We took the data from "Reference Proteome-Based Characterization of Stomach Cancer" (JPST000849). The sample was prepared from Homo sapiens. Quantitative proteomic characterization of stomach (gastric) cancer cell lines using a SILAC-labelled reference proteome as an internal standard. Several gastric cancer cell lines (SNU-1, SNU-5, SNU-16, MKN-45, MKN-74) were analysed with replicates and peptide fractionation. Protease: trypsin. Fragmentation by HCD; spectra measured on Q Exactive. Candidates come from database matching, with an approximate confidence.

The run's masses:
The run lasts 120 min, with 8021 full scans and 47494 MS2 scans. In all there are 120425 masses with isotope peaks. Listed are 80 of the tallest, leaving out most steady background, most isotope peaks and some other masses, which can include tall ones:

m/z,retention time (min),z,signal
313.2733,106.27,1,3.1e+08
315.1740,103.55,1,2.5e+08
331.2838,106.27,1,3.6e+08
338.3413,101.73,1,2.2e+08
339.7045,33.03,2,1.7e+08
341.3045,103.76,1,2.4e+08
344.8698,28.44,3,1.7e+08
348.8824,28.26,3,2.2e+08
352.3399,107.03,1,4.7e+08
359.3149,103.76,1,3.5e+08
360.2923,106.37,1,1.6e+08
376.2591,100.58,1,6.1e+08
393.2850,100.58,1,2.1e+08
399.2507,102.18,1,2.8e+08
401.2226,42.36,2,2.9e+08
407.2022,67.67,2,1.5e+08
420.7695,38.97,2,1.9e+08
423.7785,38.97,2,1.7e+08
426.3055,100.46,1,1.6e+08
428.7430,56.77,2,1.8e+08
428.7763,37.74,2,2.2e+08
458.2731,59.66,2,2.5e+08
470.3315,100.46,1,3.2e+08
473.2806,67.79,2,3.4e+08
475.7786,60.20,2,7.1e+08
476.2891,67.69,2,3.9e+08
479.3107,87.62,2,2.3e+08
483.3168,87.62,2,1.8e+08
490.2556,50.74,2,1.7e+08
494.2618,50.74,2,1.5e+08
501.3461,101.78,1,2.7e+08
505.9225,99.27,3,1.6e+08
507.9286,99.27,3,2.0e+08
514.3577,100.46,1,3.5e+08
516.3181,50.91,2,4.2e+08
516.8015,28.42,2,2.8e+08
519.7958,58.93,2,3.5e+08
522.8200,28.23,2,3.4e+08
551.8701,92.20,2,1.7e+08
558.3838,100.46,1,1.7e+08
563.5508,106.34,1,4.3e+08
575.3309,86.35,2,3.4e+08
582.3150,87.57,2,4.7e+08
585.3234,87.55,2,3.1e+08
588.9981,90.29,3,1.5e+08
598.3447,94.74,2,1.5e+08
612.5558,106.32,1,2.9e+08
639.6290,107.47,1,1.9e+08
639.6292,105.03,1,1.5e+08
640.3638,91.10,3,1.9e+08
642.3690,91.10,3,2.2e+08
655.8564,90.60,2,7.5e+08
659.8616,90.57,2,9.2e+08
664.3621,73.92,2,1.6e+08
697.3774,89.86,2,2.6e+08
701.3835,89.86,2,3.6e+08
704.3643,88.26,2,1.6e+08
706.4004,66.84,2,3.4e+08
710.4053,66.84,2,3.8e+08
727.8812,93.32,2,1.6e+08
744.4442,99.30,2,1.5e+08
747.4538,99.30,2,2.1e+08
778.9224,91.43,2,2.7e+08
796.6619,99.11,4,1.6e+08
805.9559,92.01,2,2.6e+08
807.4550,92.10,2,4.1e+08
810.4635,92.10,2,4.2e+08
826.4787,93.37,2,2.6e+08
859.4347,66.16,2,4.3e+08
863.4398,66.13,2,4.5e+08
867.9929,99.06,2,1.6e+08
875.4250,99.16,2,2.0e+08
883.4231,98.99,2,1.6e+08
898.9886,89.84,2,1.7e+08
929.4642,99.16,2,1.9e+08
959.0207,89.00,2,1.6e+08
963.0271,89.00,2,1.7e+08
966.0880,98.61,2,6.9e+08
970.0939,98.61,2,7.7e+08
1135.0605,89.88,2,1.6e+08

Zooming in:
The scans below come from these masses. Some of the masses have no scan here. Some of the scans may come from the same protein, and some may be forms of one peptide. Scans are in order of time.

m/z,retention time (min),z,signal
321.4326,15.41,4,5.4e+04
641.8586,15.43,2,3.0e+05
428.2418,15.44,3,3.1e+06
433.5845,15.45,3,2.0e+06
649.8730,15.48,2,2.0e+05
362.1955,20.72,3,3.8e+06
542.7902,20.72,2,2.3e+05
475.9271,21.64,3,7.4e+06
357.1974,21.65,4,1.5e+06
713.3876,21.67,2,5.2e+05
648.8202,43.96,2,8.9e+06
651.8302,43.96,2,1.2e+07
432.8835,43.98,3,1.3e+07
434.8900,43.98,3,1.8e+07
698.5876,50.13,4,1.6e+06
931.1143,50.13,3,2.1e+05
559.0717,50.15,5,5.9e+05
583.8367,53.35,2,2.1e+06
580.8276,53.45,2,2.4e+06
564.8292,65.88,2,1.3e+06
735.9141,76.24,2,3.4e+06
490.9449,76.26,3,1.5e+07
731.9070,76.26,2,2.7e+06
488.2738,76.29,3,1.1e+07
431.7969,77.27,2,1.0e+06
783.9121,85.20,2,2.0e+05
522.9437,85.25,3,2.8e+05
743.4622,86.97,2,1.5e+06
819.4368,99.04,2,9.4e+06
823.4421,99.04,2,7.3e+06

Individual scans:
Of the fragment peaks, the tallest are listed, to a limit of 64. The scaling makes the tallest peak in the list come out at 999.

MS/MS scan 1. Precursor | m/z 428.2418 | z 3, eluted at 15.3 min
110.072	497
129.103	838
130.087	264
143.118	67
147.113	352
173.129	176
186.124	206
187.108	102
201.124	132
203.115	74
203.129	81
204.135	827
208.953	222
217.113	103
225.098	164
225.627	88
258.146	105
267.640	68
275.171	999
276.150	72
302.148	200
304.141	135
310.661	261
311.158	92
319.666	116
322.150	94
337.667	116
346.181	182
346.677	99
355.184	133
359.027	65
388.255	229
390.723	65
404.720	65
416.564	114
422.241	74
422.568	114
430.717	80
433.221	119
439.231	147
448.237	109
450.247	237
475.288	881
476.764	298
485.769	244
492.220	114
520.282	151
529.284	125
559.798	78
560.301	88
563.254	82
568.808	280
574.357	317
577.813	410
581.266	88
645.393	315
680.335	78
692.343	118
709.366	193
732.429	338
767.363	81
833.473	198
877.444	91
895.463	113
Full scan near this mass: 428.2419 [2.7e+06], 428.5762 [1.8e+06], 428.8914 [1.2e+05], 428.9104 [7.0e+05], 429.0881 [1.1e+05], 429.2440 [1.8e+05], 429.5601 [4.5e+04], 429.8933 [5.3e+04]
Peak identities: y1 = 147.11; y2 = 204.14; y3 = 275.17; y4 = 388.26; y5 = 475.29; y6 = 574.36; y7 = 645.39; y8 = 732.43; y9 = 833.47; y10 2+ = 485.77; y11 2+ = 529.28; y12 2+ = 577.81; b4 = 450.25; b4 2+ = 225.63; b5 2+ = 276.15; b6 2+ = 319.67; b7 = 709.37; b7 2+ = 355.18; b8 2+ = 404.72; b9 = 895.46; b9 2+ = 448.24; b12 2+ = 568.81; y1-H2O = 129.10; y1-NH3 = 130.09; y2-H2O = 186.12; y2-NH3 = 187.11; y3-NH3 = 258.15; y10-H2O 2+ = 476.76; y11-H2O 2+ = 520.28; b4-NH3 = 433.22; b4-NH3 2+ = 217.11; b5-NH3 2+ = 267.64; b6-H2O 2+ = 310.66; b7-NH3 = 692.34; b7-H2O 2+ = 346.18; b9-H2O 2+ = 439.23; b12-H2O 2+ = 559.80; prec-H2O 3+ = 422.24; prec-NH3 3+ = 422.57; int(SI-CO) = 173.13; int(SI) = 201.12; int(SH) = 225.10; int(PSH-H2O) = 304.14; int(PSH) = 322.15; int(PSHTSA) = 581.27; imm(H) = 110.07; b12-H2O 2+ iso1 = 560.30
Call: KPSHTSAVSIAGK
Match probability: 0.99
Lower-ranked matches: none in contention
Protein: Echinoderm microtubule-associated protein-like 4 (EML4, Q9HC35)

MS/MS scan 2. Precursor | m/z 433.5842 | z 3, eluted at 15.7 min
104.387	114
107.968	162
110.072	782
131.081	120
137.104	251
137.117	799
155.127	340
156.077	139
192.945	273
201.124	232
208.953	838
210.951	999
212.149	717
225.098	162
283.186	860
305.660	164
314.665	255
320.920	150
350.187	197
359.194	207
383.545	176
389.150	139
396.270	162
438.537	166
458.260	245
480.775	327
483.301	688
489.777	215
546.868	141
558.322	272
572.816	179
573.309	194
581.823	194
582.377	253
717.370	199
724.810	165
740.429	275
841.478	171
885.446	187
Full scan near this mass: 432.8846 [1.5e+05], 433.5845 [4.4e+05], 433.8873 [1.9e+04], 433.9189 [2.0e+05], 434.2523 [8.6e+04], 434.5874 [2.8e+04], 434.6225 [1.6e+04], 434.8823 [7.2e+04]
Peak identities: y1 = 155.13; y2 = 212.15; y3 = 283.19; y4 = 396.27; y5 = 483.30; y6 = 582.38; y8 = 740.43; y9 = 841.48; y10 2+ = 489.78; y12 2+ = 581.82; b4 = 458.26; b7 = 717.37; b7 2+ = 359.19; b12 2+ = 572.82; y1-H2O = 137.12; y10-H2O 2+ = 480.78; y12-NH3 2+ = 573.31; b6-H2O 2+ = 314.67; b7-H2O 2+ = 350.19; int(SI) = 201.12; int(SH) = 225.10; imm(H) = 110.07
Call: K[+8.0142]PSHTSAVSIAGK[+8.0142]
Match probability: 0.99
Lower-ranked matches: none in contention
Protein: Echinoderm microtubule-associated protein-like 4 (EML4, Q9HC35)

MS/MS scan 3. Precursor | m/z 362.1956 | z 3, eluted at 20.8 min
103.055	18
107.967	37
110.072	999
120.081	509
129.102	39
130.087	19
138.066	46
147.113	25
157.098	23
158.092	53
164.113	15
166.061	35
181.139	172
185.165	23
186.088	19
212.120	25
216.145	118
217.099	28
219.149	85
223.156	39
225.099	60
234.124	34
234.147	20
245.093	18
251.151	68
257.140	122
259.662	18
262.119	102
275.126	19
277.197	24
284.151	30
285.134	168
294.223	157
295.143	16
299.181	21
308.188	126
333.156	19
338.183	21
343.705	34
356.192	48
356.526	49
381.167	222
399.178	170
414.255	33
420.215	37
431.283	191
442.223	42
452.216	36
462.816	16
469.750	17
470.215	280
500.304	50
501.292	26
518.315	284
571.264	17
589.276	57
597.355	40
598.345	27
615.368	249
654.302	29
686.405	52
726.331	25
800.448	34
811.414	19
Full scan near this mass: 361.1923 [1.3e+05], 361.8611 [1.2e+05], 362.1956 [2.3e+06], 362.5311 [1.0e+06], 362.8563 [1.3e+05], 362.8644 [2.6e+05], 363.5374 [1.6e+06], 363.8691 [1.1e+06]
Peak identities: y1 = 181.14; y2 = 294.22; y3 = 431.28; y3 2+ = 216.15; y4 = 518.32; y4 2+ = 259.66; y5 = 615.37; y5 2+ = 308.19; y6 = 686.41; y6 2+ = 343.71; y7 = 800.45; b2 = 285.13; b3 = 399.18; b4 = 470.22; b6 = 654.30; y1-NH3 = 164.11; y2-NH3 = 277.20; y3-NH3 = 414.26; y4-H2O = 500.30; y4-NH3 = 501.29; y4-NH3 2+ = 251.15; y5-H2O = 597.36; y5-NH3 = 598.35; y5-H2O 2+ = 299.18; b3-H2O = 381.17; a2 = 257.14; a4 = 442.22; prec-H2O 3+ = 356.19; int(NA-CO) = 158.09; int(NA) = 186.09; int(SH) = 225.10; int(FN-CO) = 234.12; int(FN) = 262.12; int(FNA) = 333.16; int(SHI) = 338.18; imm(H) = 110.07; imm(F) = 120.08; prec-H2O 3+ iso1 = 356.53
Call: HFNAPSHIR[+6.0201]
Match probability: 0.99
Lower-ranked matches: none in contention
Protein: Large ribosomal subunit protein uL24 (RPL26, P61254)

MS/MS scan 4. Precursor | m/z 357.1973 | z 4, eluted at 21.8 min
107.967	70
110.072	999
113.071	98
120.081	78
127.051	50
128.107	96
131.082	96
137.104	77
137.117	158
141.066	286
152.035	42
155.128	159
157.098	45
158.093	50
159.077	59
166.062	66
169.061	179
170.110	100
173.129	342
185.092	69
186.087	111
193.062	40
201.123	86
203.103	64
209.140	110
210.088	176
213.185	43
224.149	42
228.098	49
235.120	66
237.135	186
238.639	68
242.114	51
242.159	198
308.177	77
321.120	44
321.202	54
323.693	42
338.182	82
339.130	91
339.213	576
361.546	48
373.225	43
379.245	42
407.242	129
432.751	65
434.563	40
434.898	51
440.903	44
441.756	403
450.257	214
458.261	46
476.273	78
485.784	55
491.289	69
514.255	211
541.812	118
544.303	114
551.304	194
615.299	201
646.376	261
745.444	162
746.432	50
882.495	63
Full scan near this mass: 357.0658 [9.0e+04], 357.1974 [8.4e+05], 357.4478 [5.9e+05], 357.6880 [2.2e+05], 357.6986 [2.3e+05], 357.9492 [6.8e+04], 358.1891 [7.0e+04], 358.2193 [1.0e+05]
Peak identities: y1 = 155.13; y2 = 242.16; y3 = 339.21; y3 2+ = 170.11; y4 = 476.27; y4 2+ = 238.64; y6 = 646.38; y6 2+ = 323.69; y7 = 745.44; y7 2+ = 373.23; y8 = 882.50; y8 2+ = 441.76; y9 2+ = 491.29; y10 2+ = 541.81; y10 3+ = 361.55; b2 = 186.09; y1-H2O = 137.12; y2-H2O = 224.15; y2-NH3 2+ = 113.07; y3-H2O = 321.20; y4-H2O = 458.26; y8-H2O 2+ = 432.75; b2-NH3 = 169.06; a2 = 158.09; int(GT-CO) = 131.08; int(GT-H2O) = 141.07; int(VG) = 157.10; int(GT) = 159.08; int(TV-CO) = 173.13; int(PS) = 185.09; int(TV) = 201.12; int(TT) = 203.10; int(VH-CO) = 209.14; int(HP) = 235.12; int(VH) = 237.14; int(TVH) = 338.18; int(HVGI) = 407.24; imm(H) = 110.07
Call: ANGTTVHVGIHPSK[+8.0142]
Match probability: 0.99
Lower-ranked matches: none in contention
Protein: Large ribosomal subunit protein uL24 (RPL26, P61254) (or a close relative)

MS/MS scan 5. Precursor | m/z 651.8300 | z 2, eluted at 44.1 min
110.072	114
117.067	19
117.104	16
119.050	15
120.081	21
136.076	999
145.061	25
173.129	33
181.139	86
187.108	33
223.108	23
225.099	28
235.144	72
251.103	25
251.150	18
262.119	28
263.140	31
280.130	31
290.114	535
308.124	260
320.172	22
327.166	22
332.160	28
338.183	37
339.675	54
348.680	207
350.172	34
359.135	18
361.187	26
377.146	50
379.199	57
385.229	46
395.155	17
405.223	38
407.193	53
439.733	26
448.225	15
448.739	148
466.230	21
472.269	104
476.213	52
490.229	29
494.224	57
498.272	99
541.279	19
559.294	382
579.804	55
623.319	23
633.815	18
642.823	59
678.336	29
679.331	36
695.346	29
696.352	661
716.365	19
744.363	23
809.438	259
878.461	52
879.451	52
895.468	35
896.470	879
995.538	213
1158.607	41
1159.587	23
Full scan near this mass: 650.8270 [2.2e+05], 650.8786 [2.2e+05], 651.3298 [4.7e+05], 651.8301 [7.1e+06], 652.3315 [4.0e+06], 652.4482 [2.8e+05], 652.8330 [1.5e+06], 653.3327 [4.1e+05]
Peak identities: y1 = 181.14; y3 = 385.23; y5 = 559.29; y6 = 696.35; y6 2+ = 348.68; y7 = 809.44; y7 2+ = 405.22; y8 = 896.47; y8 2+ = 448.74; y9 = 995.54; y9 2+ = 498.27; y10 = 1158.61; y10 2+ = 579.80; y11 2+ = 623.32; b2 = 145.06; b3 = 308.12; b4 = 407.19; b5 = 494.22; b7 = 744.36; y5-H2O = 541.28; y6-H2O = 678.34; y6-NH3 = 679.33; y6-H2O 2+ = 339.68; y8-H2O = 878.46; y8-NH3 = 879.45; y8-H2O 2+ = 439.73; b3-H2O = 290.11; b5-H2O = 476.21; a2 = 117.07; a3 = 280.13; a4 = 379.20; a5 = 466.23; prec-H2O 2+ = 642.82; int(VS) = 187.11; int(SY-CO) = 223.11; int(HS) = 225.10; int(YV-CO) = 235.14; int(SY) = 251.10; int(IH) = 251.15; int(YV) = 263.14; int(SIH-H2O) = 320.17; int(SYV-H2O) = 332.16; int(SIH) = 338.18; int(SYV) = 350.17; imm(H) = 110.07; imm(F) = 120.08; imm(Y) = 136.08
Call: GSYVSIHSSGFR[+6.0201]
Match probability: 0.99
Lower-ranked matches: none in contention
Protein: Spliceosome RNA helicase DDX39B (DDX39B, Q13838) (or a close relative)

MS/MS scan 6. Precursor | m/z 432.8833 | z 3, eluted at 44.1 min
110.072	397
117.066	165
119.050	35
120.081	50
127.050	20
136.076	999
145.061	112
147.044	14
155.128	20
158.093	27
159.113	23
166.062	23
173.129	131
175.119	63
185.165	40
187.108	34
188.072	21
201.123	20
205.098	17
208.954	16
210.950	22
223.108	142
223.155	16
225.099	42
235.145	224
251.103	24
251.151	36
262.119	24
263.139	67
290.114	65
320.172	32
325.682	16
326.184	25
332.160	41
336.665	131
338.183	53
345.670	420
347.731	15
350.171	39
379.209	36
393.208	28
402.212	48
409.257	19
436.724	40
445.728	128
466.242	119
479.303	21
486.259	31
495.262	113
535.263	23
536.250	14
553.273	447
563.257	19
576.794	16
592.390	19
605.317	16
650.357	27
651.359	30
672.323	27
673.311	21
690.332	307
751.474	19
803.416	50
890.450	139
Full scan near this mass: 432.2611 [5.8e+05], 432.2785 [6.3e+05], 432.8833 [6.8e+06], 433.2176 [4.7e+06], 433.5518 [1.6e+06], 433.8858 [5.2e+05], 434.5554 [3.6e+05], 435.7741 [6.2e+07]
Compared with scan 5, this peptide measures about 6.02 Da lighter. Recurring here: that scan's b2. Shifted by that mass, divided by the ion's charge: that scan's y1 to 175.12, y3 to 379.21, y5 to 553.27, y6 to 690.33, y6 2+ to 345.67.
Peak identities: y1 = 175.12; y3 = 379.21; y4 = 466.24; y5 = 553.27; y6 = 690.33; y6 2+ = 345.67; y7 = 803.42; y7 2+ = 402.21; y8 = 890.45; y8 2+ = 445.73; y9 2+ = 495.26; y10 2+ = 576.79; b2 = 145.06; y1-NH3 = 158.09; y5-H2O = 535.26; y5-NH3 = 536.25; y6-H2O = 672.32; y6-NH3 = 673.31; y6-H2O 2+ = 336.67; y7-H2O 2+ = 393.21; y8-H2O 2+ = 436.72; y9-H2O 2+ = 486.26; b2-H2O = 127.05; b3-H2O = 290.11; a2 = 117.07; int(VS-CO) = 159.11; int(SI-CO) = 173.13; int(VS) = 187.11; int(SI) = 201.12; int(GF) = 205.10; int(SY-CO) = 223.11; int(IH-CO) = 223.16; int(HS) = 225.10; int(YV-CO) = 235.15; int(SY) = 251.10; int(IH) = 251.15; int(YV) = 263.14; int(SIH-H2O) = 320.17; int(SYV-H2O) = 332.16; int(SIH) = 338.18; int(SYV) = 350.17; imm(H) = 110.07; imm(F) = 120.08; imm(Y) = 136.08
Call: GSYVSIHSSGFR
Match probability: 0.99
Lower-ranked matches: none in contention
Protein: Spliceosome RNA helicase DDX39B (DDX39B, Q13838) (or a close relative)

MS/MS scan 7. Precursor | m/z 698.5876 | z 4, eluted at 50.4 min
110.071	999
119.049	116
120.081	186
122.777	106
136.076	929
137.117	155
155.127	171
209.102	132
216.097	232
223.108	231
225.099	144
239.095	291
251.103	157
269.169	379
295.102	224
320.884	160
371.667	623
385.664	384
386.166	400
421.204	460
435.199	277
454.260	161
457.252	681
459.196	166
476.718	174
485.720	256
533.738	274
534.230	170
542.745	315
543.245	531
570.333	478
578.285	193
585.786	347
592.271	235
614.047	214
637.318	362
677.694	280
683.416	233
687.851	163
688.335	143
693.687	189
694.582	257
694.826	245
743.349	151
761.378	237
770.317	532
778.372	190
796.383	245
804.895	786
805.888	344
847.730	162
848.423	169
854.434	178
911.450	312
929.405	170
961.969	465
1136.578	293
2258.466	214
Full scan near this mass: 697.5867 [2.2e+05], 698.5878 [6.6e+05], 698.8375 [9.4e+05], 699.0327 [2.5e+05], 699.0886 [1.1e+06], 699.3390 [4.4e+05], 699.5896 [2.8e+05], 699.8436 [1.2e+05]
Peak identities: y1 = 155.13; y3 = 269.17; y5 = 457.25; y6 = 570.33; y7 = 683.42; y9 2+ = 454.26; y11 = 1136.58; y12 2+ = 637.32; y13 2+ = 687.85; y14 2+ = 761.38; y15 2+ = 804.90; y16 2+ = 854.43; y17 2+ = 911.45; y18 2+ = 961.97; y22 3+ = 778.37; b2 = 251.10; b4 = 459.20; b7 = 770.32; b7 2+ = 385.66; b8 2+ = 435.20; b9 2+ = 485.72; b10 2+ = 542.75; b11 2+ = 592.27; y1-H2O = 137.12; y15-NH3 2+ = 796.38; b9-H2O 2+ = 476.72; b10-H2O 2+ = 533.74; b10-NH3 2+ = 534.23; a2 = 223.11; int(AH) = 209.10; int(TN) = 216.10; int(HS) = 225.10; imm(H) = 110.07; imm(F) = 120.08; imm(Y) = 136.08
Call: YSAHSSHVTNVSFTHNDSHLISTGGK[+8.0142]
Match probability: 0.99
Lower-ranked matches: none in contention
Protein: Echinoderm microtubule-associated protein-like 4 (EML4, Q9HC35)

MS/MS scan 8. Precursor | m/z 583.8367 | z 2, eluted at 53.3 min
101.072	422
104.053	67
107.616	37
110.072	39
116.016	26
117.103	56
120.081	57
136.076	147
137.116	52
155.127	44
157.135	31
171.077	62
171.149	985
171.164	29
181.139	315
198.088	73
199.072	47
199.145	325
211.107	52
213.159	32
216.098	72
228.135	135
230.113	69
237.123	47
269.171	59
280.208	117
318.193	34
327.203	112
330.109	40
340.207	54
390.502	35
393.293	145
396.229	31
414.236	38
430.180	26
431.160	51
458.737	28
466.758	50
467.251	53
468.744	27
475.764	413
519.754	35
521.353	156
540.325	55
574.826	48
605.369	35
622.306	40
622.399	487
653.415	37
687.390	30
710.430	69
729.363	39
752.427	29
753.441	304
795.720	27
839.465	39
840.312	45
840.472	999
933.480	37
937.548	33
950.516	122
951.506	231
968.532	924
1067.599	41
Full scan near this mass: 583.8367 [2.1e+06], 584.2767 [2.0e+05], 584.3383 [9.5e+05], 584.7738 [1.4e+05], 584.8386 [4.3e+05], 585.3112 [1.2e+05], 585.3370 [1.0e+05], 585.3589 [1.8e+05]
Peak identities: y1 = 181.14; y2 = 280.21; y3 = 393.29; y4 = 521.35; y5 = 622.40; y6 = 753.44; y7 = 840.47; y8 = 968.53; y9 = 1067.60; b2 = 199.15; b3 = 327.20; b4 = 414.24; y5-NH3 = 605.37; y8-H2O = 950.52; y8-NH3 = 951.51; y8-H2O 2+ = 475.76; b4-H2O = 396.23; a2 = 171.15; int(QS-H2O) = 198.09; int(LV) = 213.16; int(QS) = 216.10; int(VQ) = 228.14; int(TQ) = 230.11; imm(Q) = 101.07; imm(M) = 104.05
Call: VVQSMTQLVR[+6.0201]
Match probability: 0.99
Lower-ranked matches: none in contention
Protein: (E3-independent) E2 ubiquitin-conjugating enzyme (UBE2O, Q9C0C9)

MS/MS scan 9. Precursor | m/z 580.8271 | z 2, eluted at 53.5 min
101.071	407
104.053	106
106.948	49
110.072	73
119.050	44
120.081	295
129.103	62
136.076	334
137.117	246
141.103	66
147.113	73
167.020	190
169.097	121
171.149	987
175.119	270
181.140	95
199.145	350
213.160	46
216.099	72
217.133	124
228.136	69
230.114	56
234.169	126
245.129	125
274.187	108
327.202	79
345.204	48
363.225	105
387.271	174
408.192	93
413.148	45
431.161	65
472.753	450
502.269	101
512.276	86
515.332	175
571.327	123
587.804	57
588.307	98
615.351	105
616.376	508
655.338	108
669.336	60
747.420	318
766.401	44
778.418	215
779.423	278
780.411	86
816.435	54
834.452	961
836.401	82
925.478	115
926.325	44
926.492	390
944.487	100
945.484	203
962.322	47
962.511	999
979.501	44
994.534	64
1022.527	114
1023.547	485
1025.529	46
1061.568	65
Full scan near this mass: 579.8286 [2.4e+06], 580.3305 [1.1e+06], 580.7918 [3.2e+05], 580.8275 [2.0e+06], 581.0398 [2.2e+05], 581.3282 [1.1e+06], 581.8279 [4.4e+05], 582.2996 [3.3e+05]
Compared with scan 8, the neutral mass is about 6.02 Da lighter. The peaks in common include scan 8's b2 and b3. Shifted by that mass: that scan's y1 to 175.12, y2 to 274.19, y3 to 387.27, y4 to 515.33, y5 to 616.38.
Peak identities: y1 = 175.12; y2 = 274.19; y3 = 387.27; y4 = 515.33; y5 = 616.38; y6 = 747.42; y7 = 834.45; y8 = 962.51; y9 = 1061.57; b2 = 199.15; b3 = 327.20; y7-H2O = 816.44; y8-NH3 = 945.48; y8-H2O 2+ = 472.75; a2 = 171.15; int(LV) = 213.16; int(QS) = 216.10; int(VQ) = 228.14; int(TQ) = 230.11; imm(Q) = 101.07; imm(M) = 104.05
Call: VVQSMTQLVR
Match probability: 0.99
Lower-ranked matches: none in contention
Protein: (E3-independent) E2 ubiquitin-conjugating enzyme (UBE2O, Q9C0C9)

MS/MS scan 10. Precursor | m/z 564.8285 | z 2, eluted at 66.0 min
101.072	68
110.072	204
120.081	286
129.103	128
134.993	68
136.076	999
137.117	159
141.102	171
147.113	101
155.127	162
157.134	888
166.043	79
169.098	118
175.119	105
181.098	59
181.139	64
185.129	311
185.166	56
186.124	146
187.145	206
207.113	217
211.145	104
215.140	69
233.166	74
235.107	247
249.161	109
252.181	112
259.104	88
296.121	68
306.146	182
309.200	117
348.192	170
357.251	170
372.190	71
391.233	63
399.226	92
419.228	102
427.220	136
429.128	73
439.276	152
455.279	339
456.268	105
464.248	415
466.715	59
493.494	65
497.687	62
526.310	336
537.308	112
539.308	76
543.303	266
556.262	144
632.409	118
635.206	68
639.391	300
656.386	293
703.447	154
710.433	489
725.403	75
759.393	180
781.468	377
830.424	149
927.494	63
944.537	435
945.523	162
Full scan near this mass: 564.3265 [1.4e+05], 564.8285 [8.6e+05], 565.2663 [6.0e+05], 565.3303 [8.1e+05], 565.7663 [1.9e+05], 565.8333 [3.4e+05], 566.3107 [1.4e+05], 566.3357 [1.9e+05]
Peak identities: y1 = 155.13; y4 = 439.28; y5 = 526.31; y6 = 639.39; y7 = 710.43; y8 = 781.47; y8 2+ = 391.23; y9 = 944.54; b2 = 185.13; b3 = 348.19; b4 = 419.23; y1-H2O = 137.12; y9-NH3 = 927.49; a2 = 157.13; int(YA-CO) = 207.11; int(YA) = 235.11; int(SGN) = 259.10; int(YAA) = 306.15; int(LSGN) = 372.19; imm(Y) = 136.08
Call: AIYAALSGNLK[+8.0142]
Match probability: 0.99
Lower-ranked matches: none in contention
Protein: Nuclear pore complex protein Nup107 (NUP107, P57740)

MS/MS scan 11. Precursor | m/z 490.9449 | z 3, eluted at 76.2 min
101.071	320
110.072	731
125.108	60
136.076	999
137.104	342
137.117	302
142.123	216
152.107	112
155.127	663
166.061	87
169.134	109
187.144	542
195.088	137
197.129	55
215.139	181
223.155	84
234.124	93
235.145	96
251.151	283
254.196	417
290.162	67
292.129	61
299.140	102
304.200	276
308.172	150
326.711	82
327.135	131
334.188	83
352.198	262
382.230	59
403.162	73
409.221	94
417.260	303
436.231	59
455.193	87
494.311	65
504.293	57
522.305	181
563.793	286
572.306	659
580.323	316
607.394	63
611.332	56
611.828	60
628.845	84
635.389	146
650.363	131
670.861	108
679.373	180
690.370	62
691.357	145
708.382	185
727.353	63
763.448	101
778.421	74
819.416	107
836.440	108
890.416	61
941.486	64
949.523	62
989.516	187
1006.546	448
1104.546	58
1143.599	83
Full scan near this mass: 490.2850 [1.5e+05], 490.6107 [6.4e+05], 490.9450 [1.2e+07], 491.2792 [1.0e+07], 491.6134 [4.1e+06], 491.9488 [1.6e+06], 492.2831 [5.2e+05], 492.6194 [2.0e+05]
Peak identities: y1 = 155.13; y2 = 254.20; y3 = 417.26; y4 = 580.32; y5 = 708.38; y6 = 836.44; y7 = 949.52; y8 = 1006.55; y9 = 1143.60; y9 2+ = 572.31; y10 2+ = 628.85; y11 2+ = 679.37; b2 = 215.14; b5 = 522.31; b6 = 635.39; b7 = 763.45; b7 2+ = 382.23; y1-H2O = 137.12; y5-NH3 = 691.36; y6-NH3 = 819.42; y8-NH3 = 989.52; y9-NH3 2+ = 563.79; y11-NH3 2+ = 670.86; b2-H2O = 197.13; b5-H2O = 504.29; a2 = 187.14; a5 = 494.31; a6 = 607.39; int(HG) = 195.09; int(LH-CO) = 223.16; int(LH) = 251.15; int(QY) = 292.13; int(YY-CO) = 299.14; int(LHG) = 308.17; int(YY) = 327.14; int(TLH-H2O) = 334.19; int(TLH) = 352.20; int(TLHG) = 409.22; int(HGLQ) = 436.23; int(QYY) = 455.19; imm(Q) = 101.07; imm(H) = 110.07; imm(Y) = 136.08
Call: LTLHGLQQYYVK[+8.0142]
Match probability: 0.99
Lower-ranked matches: none in contention
Protein: Spliceosome RNA helicase DDX39B (DDX39B, Q13838) (or a close relative)

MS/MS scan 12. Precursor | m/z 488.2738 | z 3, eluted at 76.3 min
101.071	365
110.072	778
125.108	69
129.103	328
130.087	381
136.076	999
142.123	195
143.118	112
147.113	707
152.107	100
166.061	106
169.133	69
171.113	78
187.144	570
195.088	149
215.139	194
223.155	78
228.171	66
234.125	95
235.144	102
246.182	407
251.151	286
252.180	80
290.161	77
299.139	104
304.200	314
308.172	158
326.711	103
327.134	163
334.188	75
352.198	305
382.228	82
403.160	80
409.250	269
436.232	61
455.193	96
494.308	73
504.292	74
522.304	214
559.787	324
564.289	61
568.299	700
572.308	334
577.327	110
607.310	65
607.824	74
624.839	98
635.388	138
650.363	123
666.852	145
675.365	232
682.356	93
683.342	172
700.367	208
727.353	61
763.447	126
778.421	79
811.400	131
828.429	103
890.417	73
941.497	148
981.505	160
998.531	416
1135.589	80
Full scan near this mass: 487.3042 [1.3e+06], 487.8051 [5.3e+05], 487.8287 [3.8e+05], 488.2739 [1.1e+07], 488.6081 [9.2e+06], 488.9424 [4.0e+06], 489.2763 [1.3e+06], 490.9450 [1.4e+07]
Against scan 11, the neutral mass is about 8.01 Da lighter. The peaks in common include scan 11's b2, b5, b6, b7 and b7 2+. Moved by the same mass: that scan's y1 to 147.11, y2 to 246.18, y4 to 572.31, y5 to 700.37, y6 to 828.43.
Peak identities: y1 = 147.11; y2 = 246.18; y4 = 572.31; y5 = 700.37; y6 = 828.43; y8 = 998.53; y9 = 1135.59; y9 2+ = 568.30; y10 2+ = 624.84; y11 2+ = 675.37; b2 = 215.14; b5 = 522.30; b6 = 635.39; b7 = 763.45; b7 2+ = 382.23; y1-H2O = 129.10; y1-NH3 = 130.09; y2-H2O = 228.17; y5-NH3 = 683.34; y6-NH3 = 811.40; y8-NH3 = 981.51; y9-NH3 2+ = 559.79; y11-NH3 2+ = 666.85; b5-H2O = 504.29; a2 = 187.14; a5 = 494.31; int(GL-CO) = 143.12; int(GL) = 171.11; int(HG) = 195.09; int(LH-CO) = 223.16; int(LH) = 251.15; int(YY-CO) = 299.14; int(LHG) = 308.17; int(YY) = 327.13; int(TLH-H2O) = 334.19; int(TLH) = 352.20; int(HGLQ) = 436.23; int(QYY) = 455.19; imm(Q) = 101.07; imm(H) = 110.07; imm(Y) = 136.08
Call: LTLHGLQQYYVK
Match probability: 0.99
Lower-ranked matches: none in contention
Protein: Spliceosome RNA helicase DDX39B (DDX39B, Q13838) (or a close relative)

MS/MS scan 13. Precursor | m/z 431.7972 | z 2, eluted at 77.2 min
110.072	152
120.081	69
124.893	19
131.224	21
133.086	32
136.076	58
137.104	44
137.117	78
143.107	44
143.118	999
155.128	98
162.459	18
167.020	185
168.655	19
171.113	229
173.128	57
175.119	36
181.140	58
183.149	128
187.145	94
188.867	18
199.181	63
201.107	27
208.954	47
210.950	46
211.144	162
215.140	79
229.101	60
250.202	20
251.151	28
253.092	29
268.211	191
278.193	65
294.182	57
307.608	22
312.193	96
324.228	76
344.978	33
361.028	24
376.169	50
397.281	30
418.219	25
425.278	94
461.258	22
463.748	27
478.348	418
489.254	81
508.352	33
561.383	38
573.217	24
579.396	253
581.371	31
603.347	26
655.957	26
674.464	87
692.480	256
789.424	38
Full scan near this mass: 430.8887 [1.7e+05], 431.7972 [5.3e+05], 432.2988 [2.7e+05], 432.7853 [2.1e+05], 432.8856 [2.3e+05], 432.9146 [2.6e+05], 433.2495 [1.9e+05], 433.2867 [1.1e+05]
Peak identities: y1 = 155.13; y2 = 268.21; y4 = 478.35; y5 = 579.40; y6 = 692.48; b2 = 171.11; y1-H2O = 137.12; y2-H2O = 250.20; y5-H2O = 561.38; y6-H2O = 674.46; a2 = 143.12; int(PI-CO) = 183.15; int(LT-CO) = 187.15; int(PI) = 211.14; int(LT) = 215.14; int(LTP-H2O) = 294.18; int(LTP) = 312.19; int(PII) = 324.23; int(LLTP) = 425.28
Call: GLLTPIIK[+8.0142]
Match probability: 0.99
Lower-ranked matches: none in contention
Protein: Pyruvate dehydrogenase protein X component, mitochondrial (PDHX, O00330)

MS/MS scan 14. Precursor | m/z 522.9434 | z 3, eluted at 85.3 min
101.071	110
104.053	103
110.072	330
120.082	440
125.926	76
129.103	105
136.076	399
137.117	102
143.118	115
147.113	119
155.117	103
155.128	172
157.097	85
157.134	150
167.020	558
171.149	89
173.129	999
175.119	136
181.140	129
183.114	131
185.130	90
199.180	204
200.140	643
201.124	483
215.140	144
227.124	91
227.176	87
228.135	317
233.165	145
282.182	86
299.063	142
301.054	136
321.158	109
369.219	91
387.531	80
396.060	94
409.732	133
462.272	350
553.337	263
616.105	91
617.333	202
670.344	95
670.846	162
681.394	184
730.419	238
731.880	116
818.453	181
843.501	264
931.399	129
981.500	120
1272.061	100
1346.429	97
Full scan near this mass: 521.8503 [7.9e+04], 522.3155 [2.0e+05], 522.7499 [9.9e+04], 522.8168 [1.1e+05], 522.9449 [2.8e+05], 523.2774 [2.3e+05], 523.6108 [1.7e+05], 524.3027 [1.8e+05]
Peak identities: y1 = 181.14; y2 = 282.18; y3 = 369.22; y5 = 553.34; y6 = 681.39; y7 = 818.45; y7 2+ = 409.73; y11 2+ = 670.34; b2 = 228.14; a2 = 200.14; imm(Q) = 101.07; imm(M) = 104.05; imm(H) = 110.07; imm(Y) = 136.08
Call: NLLNMYHQALSTR[+6.0201]
Match probability: 0.99
Lower-ranked matches: none in contention
Protein: Exocyst complex component 3 (EXOC3, O60645)

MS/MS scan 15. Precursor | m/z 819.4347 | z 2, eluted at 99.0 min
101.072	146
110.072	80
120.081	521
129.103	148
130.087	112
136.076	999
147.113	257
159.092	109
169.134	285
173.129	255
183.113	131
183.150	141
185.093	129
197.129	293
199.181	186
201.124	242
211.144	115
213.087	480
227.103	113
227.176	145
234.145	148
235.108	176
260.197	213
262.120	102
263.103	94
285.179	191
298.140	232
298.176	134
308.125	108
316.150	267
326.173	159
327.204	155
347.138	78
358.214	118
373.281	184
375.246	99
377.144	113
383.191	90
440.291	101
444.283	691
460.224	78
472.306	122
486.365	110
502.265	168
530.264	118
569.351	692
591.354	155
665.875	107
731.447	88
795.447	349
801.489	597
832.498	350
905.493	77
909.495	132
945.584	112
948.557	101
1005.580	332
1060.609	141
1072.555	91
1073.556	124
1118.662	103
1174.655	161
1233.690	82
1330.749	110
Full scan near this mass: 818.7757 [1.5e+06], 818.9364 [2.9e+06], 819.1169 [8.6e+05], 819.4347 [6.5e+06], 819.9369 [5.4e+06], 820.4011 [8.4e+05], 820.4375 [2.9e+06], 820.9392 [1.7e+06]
Peak identities: y1 = 147.11; y2 = 234.15; y4 = 444.28; y5 = 591.35; y7 = 801.49; y8 = 948.56; y9 = 1005.58; y10 = 1118.66; y11 = 1233.69; y12 = 1330.75; y12 2+ = 665.88; b3 = 308.13; y1-H2O = 129.10; y1-NH3 = 130.09; int(PLS) = 298.18; int(PDI) = 326.17; int(FPL) = 358.21; int(PDIG) = 383.19; int(PDIGF) = 530.26; imm(F) = 120.08; imm(Y) = 136.08
Call: SGYPDIGFPLFPLSK
Match probability: 0.99
Lower-ranked matches: none in contention
Protein: (E3-independent) E2 ubiquitin-conjugating enzyme (UBE2O, Q9C0C9)

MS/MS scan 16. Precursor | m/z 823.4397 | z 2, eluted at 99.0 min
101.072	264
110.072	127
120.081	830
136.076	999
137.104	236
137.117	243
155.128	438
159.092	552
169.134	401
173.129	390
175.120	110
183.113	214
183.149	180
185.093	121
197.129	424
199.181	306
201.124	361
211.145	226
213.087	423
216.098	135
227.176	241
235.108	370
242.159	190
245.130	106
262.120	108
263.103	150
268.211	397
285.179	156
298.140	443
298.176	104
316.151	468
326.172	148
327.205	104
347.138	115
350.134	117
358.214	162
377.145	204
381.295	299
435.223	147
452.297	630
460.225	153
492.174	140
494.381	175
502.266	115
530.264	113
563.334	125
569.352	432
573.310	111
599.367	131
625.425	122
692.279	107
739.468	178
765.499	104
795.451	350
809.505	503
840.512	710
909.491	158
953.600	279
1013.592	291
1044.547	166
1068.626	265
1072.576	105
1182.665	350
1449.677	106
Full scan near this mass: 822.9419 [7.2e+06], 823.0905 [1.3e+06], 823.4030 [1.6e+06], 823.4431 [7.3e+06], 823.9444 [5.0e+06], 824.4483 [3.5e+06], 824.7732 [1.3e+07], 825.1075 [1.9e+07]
Compared with scan 15, the neutral mass is about 8.01 Da heavier. Shifted by that mass: scan 15's y1 to 155.13, y2 to 242.16, y4 to 452.30, y5 to 599.37, y7 to 809.51.
Peak identities: y1 = 155.13; y2 = 242.16; y4 = 452.30; y5 = 599.37; y7 = 809.51; y9 = 1013.59; y1-H2O = 137.12; int(PLS) = 298.18; int(PDI) = 326.17; int(FPL) = 358.21; int(PDIGF) = 530.26; imm(F) = 120.08; imm(Y) = 136.08
Call: SGYPDIGFPLFPLSK[+8.0142]
Match probability: 0.85
Lower-ranked matches: none in contention
Protein: (E3-independent) E2 ubiquitin-conjugating enzyme (UBE2O, Q9C0C9)

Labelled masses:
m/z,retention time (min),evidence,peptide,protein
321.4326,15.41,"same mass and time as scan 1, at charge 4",KPSHTSAVSIAGK,EML4
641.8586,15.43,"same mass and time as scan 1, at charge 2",KPSHTSAVSIAGK,EML4
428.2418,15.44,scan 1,KPSHTSAVSIAGK,EML4
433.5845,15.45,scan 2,K[+8.0142]PSHTSAVSIAGK[+8.0142],EML4
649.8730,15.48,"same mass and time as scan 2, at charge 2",K[+8.0142]PSHTSAVSIAGK[+8.0142],EML4
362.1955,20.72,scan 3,HFNAPSHIR[+6.0201],RPL26
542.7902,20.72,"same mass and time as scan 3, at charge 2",HFNAPSHIR[+6.0201],RPL26
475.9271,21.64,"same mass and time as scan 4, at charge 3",ANGTTVHVGIHPSK[+8.0142],RPL26 (or a close relative)
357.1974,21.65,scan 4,ANGTTVHVGIHPSK[+8.0142],RPL26 (or a close relative)
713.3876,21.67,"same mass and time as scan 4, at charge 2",ANGTTVHVGIHPSK[+8.0142],RPL26 (or a close relative)
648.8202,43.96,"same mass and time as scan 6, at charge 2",GSYVSIHSSGFR,DDX39B (or a close relative)
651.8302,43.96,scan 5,GSYVSIHSSGFR[+6.0201],DDX39B (or a close relative)
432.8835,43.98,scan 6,GSYVSIHSSGFR,DDX39B (or a close relative)
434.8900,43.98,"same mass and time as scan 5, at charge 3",GSYVSIHSSGFR[+6.0201],DDX39B (or a close relative)
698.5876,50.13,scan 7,YSAHSSHVTNVSFTHNDSHLISTGGK[+8.0142],EML4
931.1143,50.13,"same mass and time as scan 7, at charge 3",YSAHSSHVTNVSFTHNDSHLISTGGK[+8.0142],EML4
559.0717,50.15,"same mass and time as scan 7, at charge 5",YSAHSSHVTNVSFTHNDSHLISTGGK[+8.0142],EML4
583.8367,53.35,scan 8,VVQSMTQLVR[+6.0201],UBE2O
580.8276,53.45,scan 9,VVQSMTQLVR,UBE2O
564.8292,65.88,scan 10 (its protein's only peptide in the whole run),AIYAALSGNLK[+8.0142],NUP107 (rests on one peptide)
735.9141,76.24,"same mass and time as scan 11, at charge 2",LTLHGLQQYYVK[+8.0142],DDX39B (or a close relative)
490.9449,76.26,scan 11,LTLHGLQQYYVK[+8.0142],DDX39B (or a close relative)
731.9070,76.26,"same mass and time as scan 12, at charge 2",LTLHGLQQYYVK,DDX39B (or a close relative)
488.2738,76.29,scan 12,LTLHGLQQYYVK,DDX39B (or a close relative)
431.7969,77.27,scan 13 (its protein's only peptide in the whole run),GLLTPIIK[+8.0142],PDHX (rests on one peptide)
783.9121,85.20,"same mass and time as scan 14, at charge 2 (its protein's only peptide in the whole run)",NLLNMYHQALSTR[+6.0201],EXOC3 (rests on one peptide)
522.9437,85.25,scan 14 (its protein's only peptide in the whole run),NLLNMYHQALSTR[+6.0201],EXOC3 (rests on one peptide)
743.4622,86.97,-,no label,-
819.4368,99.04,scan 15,SGYPDIGFPLFPLSK,UBE2O
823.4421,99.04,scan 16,SGYPDIGFPLFPLSK[+8.0142],UBE2O

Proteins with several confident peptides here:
- Scans 1, 2 and 7: 2 peptides of Echinoderm microtubule-associated protein-like 4 (EML4, Q9HC35). These scans cover residues 92-104 and 830-855 of its 981 residues.
- Scans 3 and 4: 2 peptides of Large ribosomal subunit protein uL24 (RPL26, P61254). These scans cover residues 18-26 and 90-103 of its 145 residues. 1 of the peptides could also come from a close relative.
- Scans 5, 6, 11 and 12: 2 peptides of Spliceosome RNA helicase DDX39B (DDX39B, Q13838). These scans cover residues 37-48 and 257-268 of its 428 residues. Each could also come from a close relative.
- Scans 8, 9, 15 and 16: 2 peptides of (E3-independent) E2 ubiquitin-conjugating enzyme (UBE2O, Q9C0C9). These scans cover residues 1108-1117 and 1249-1263 of its 1292 residues.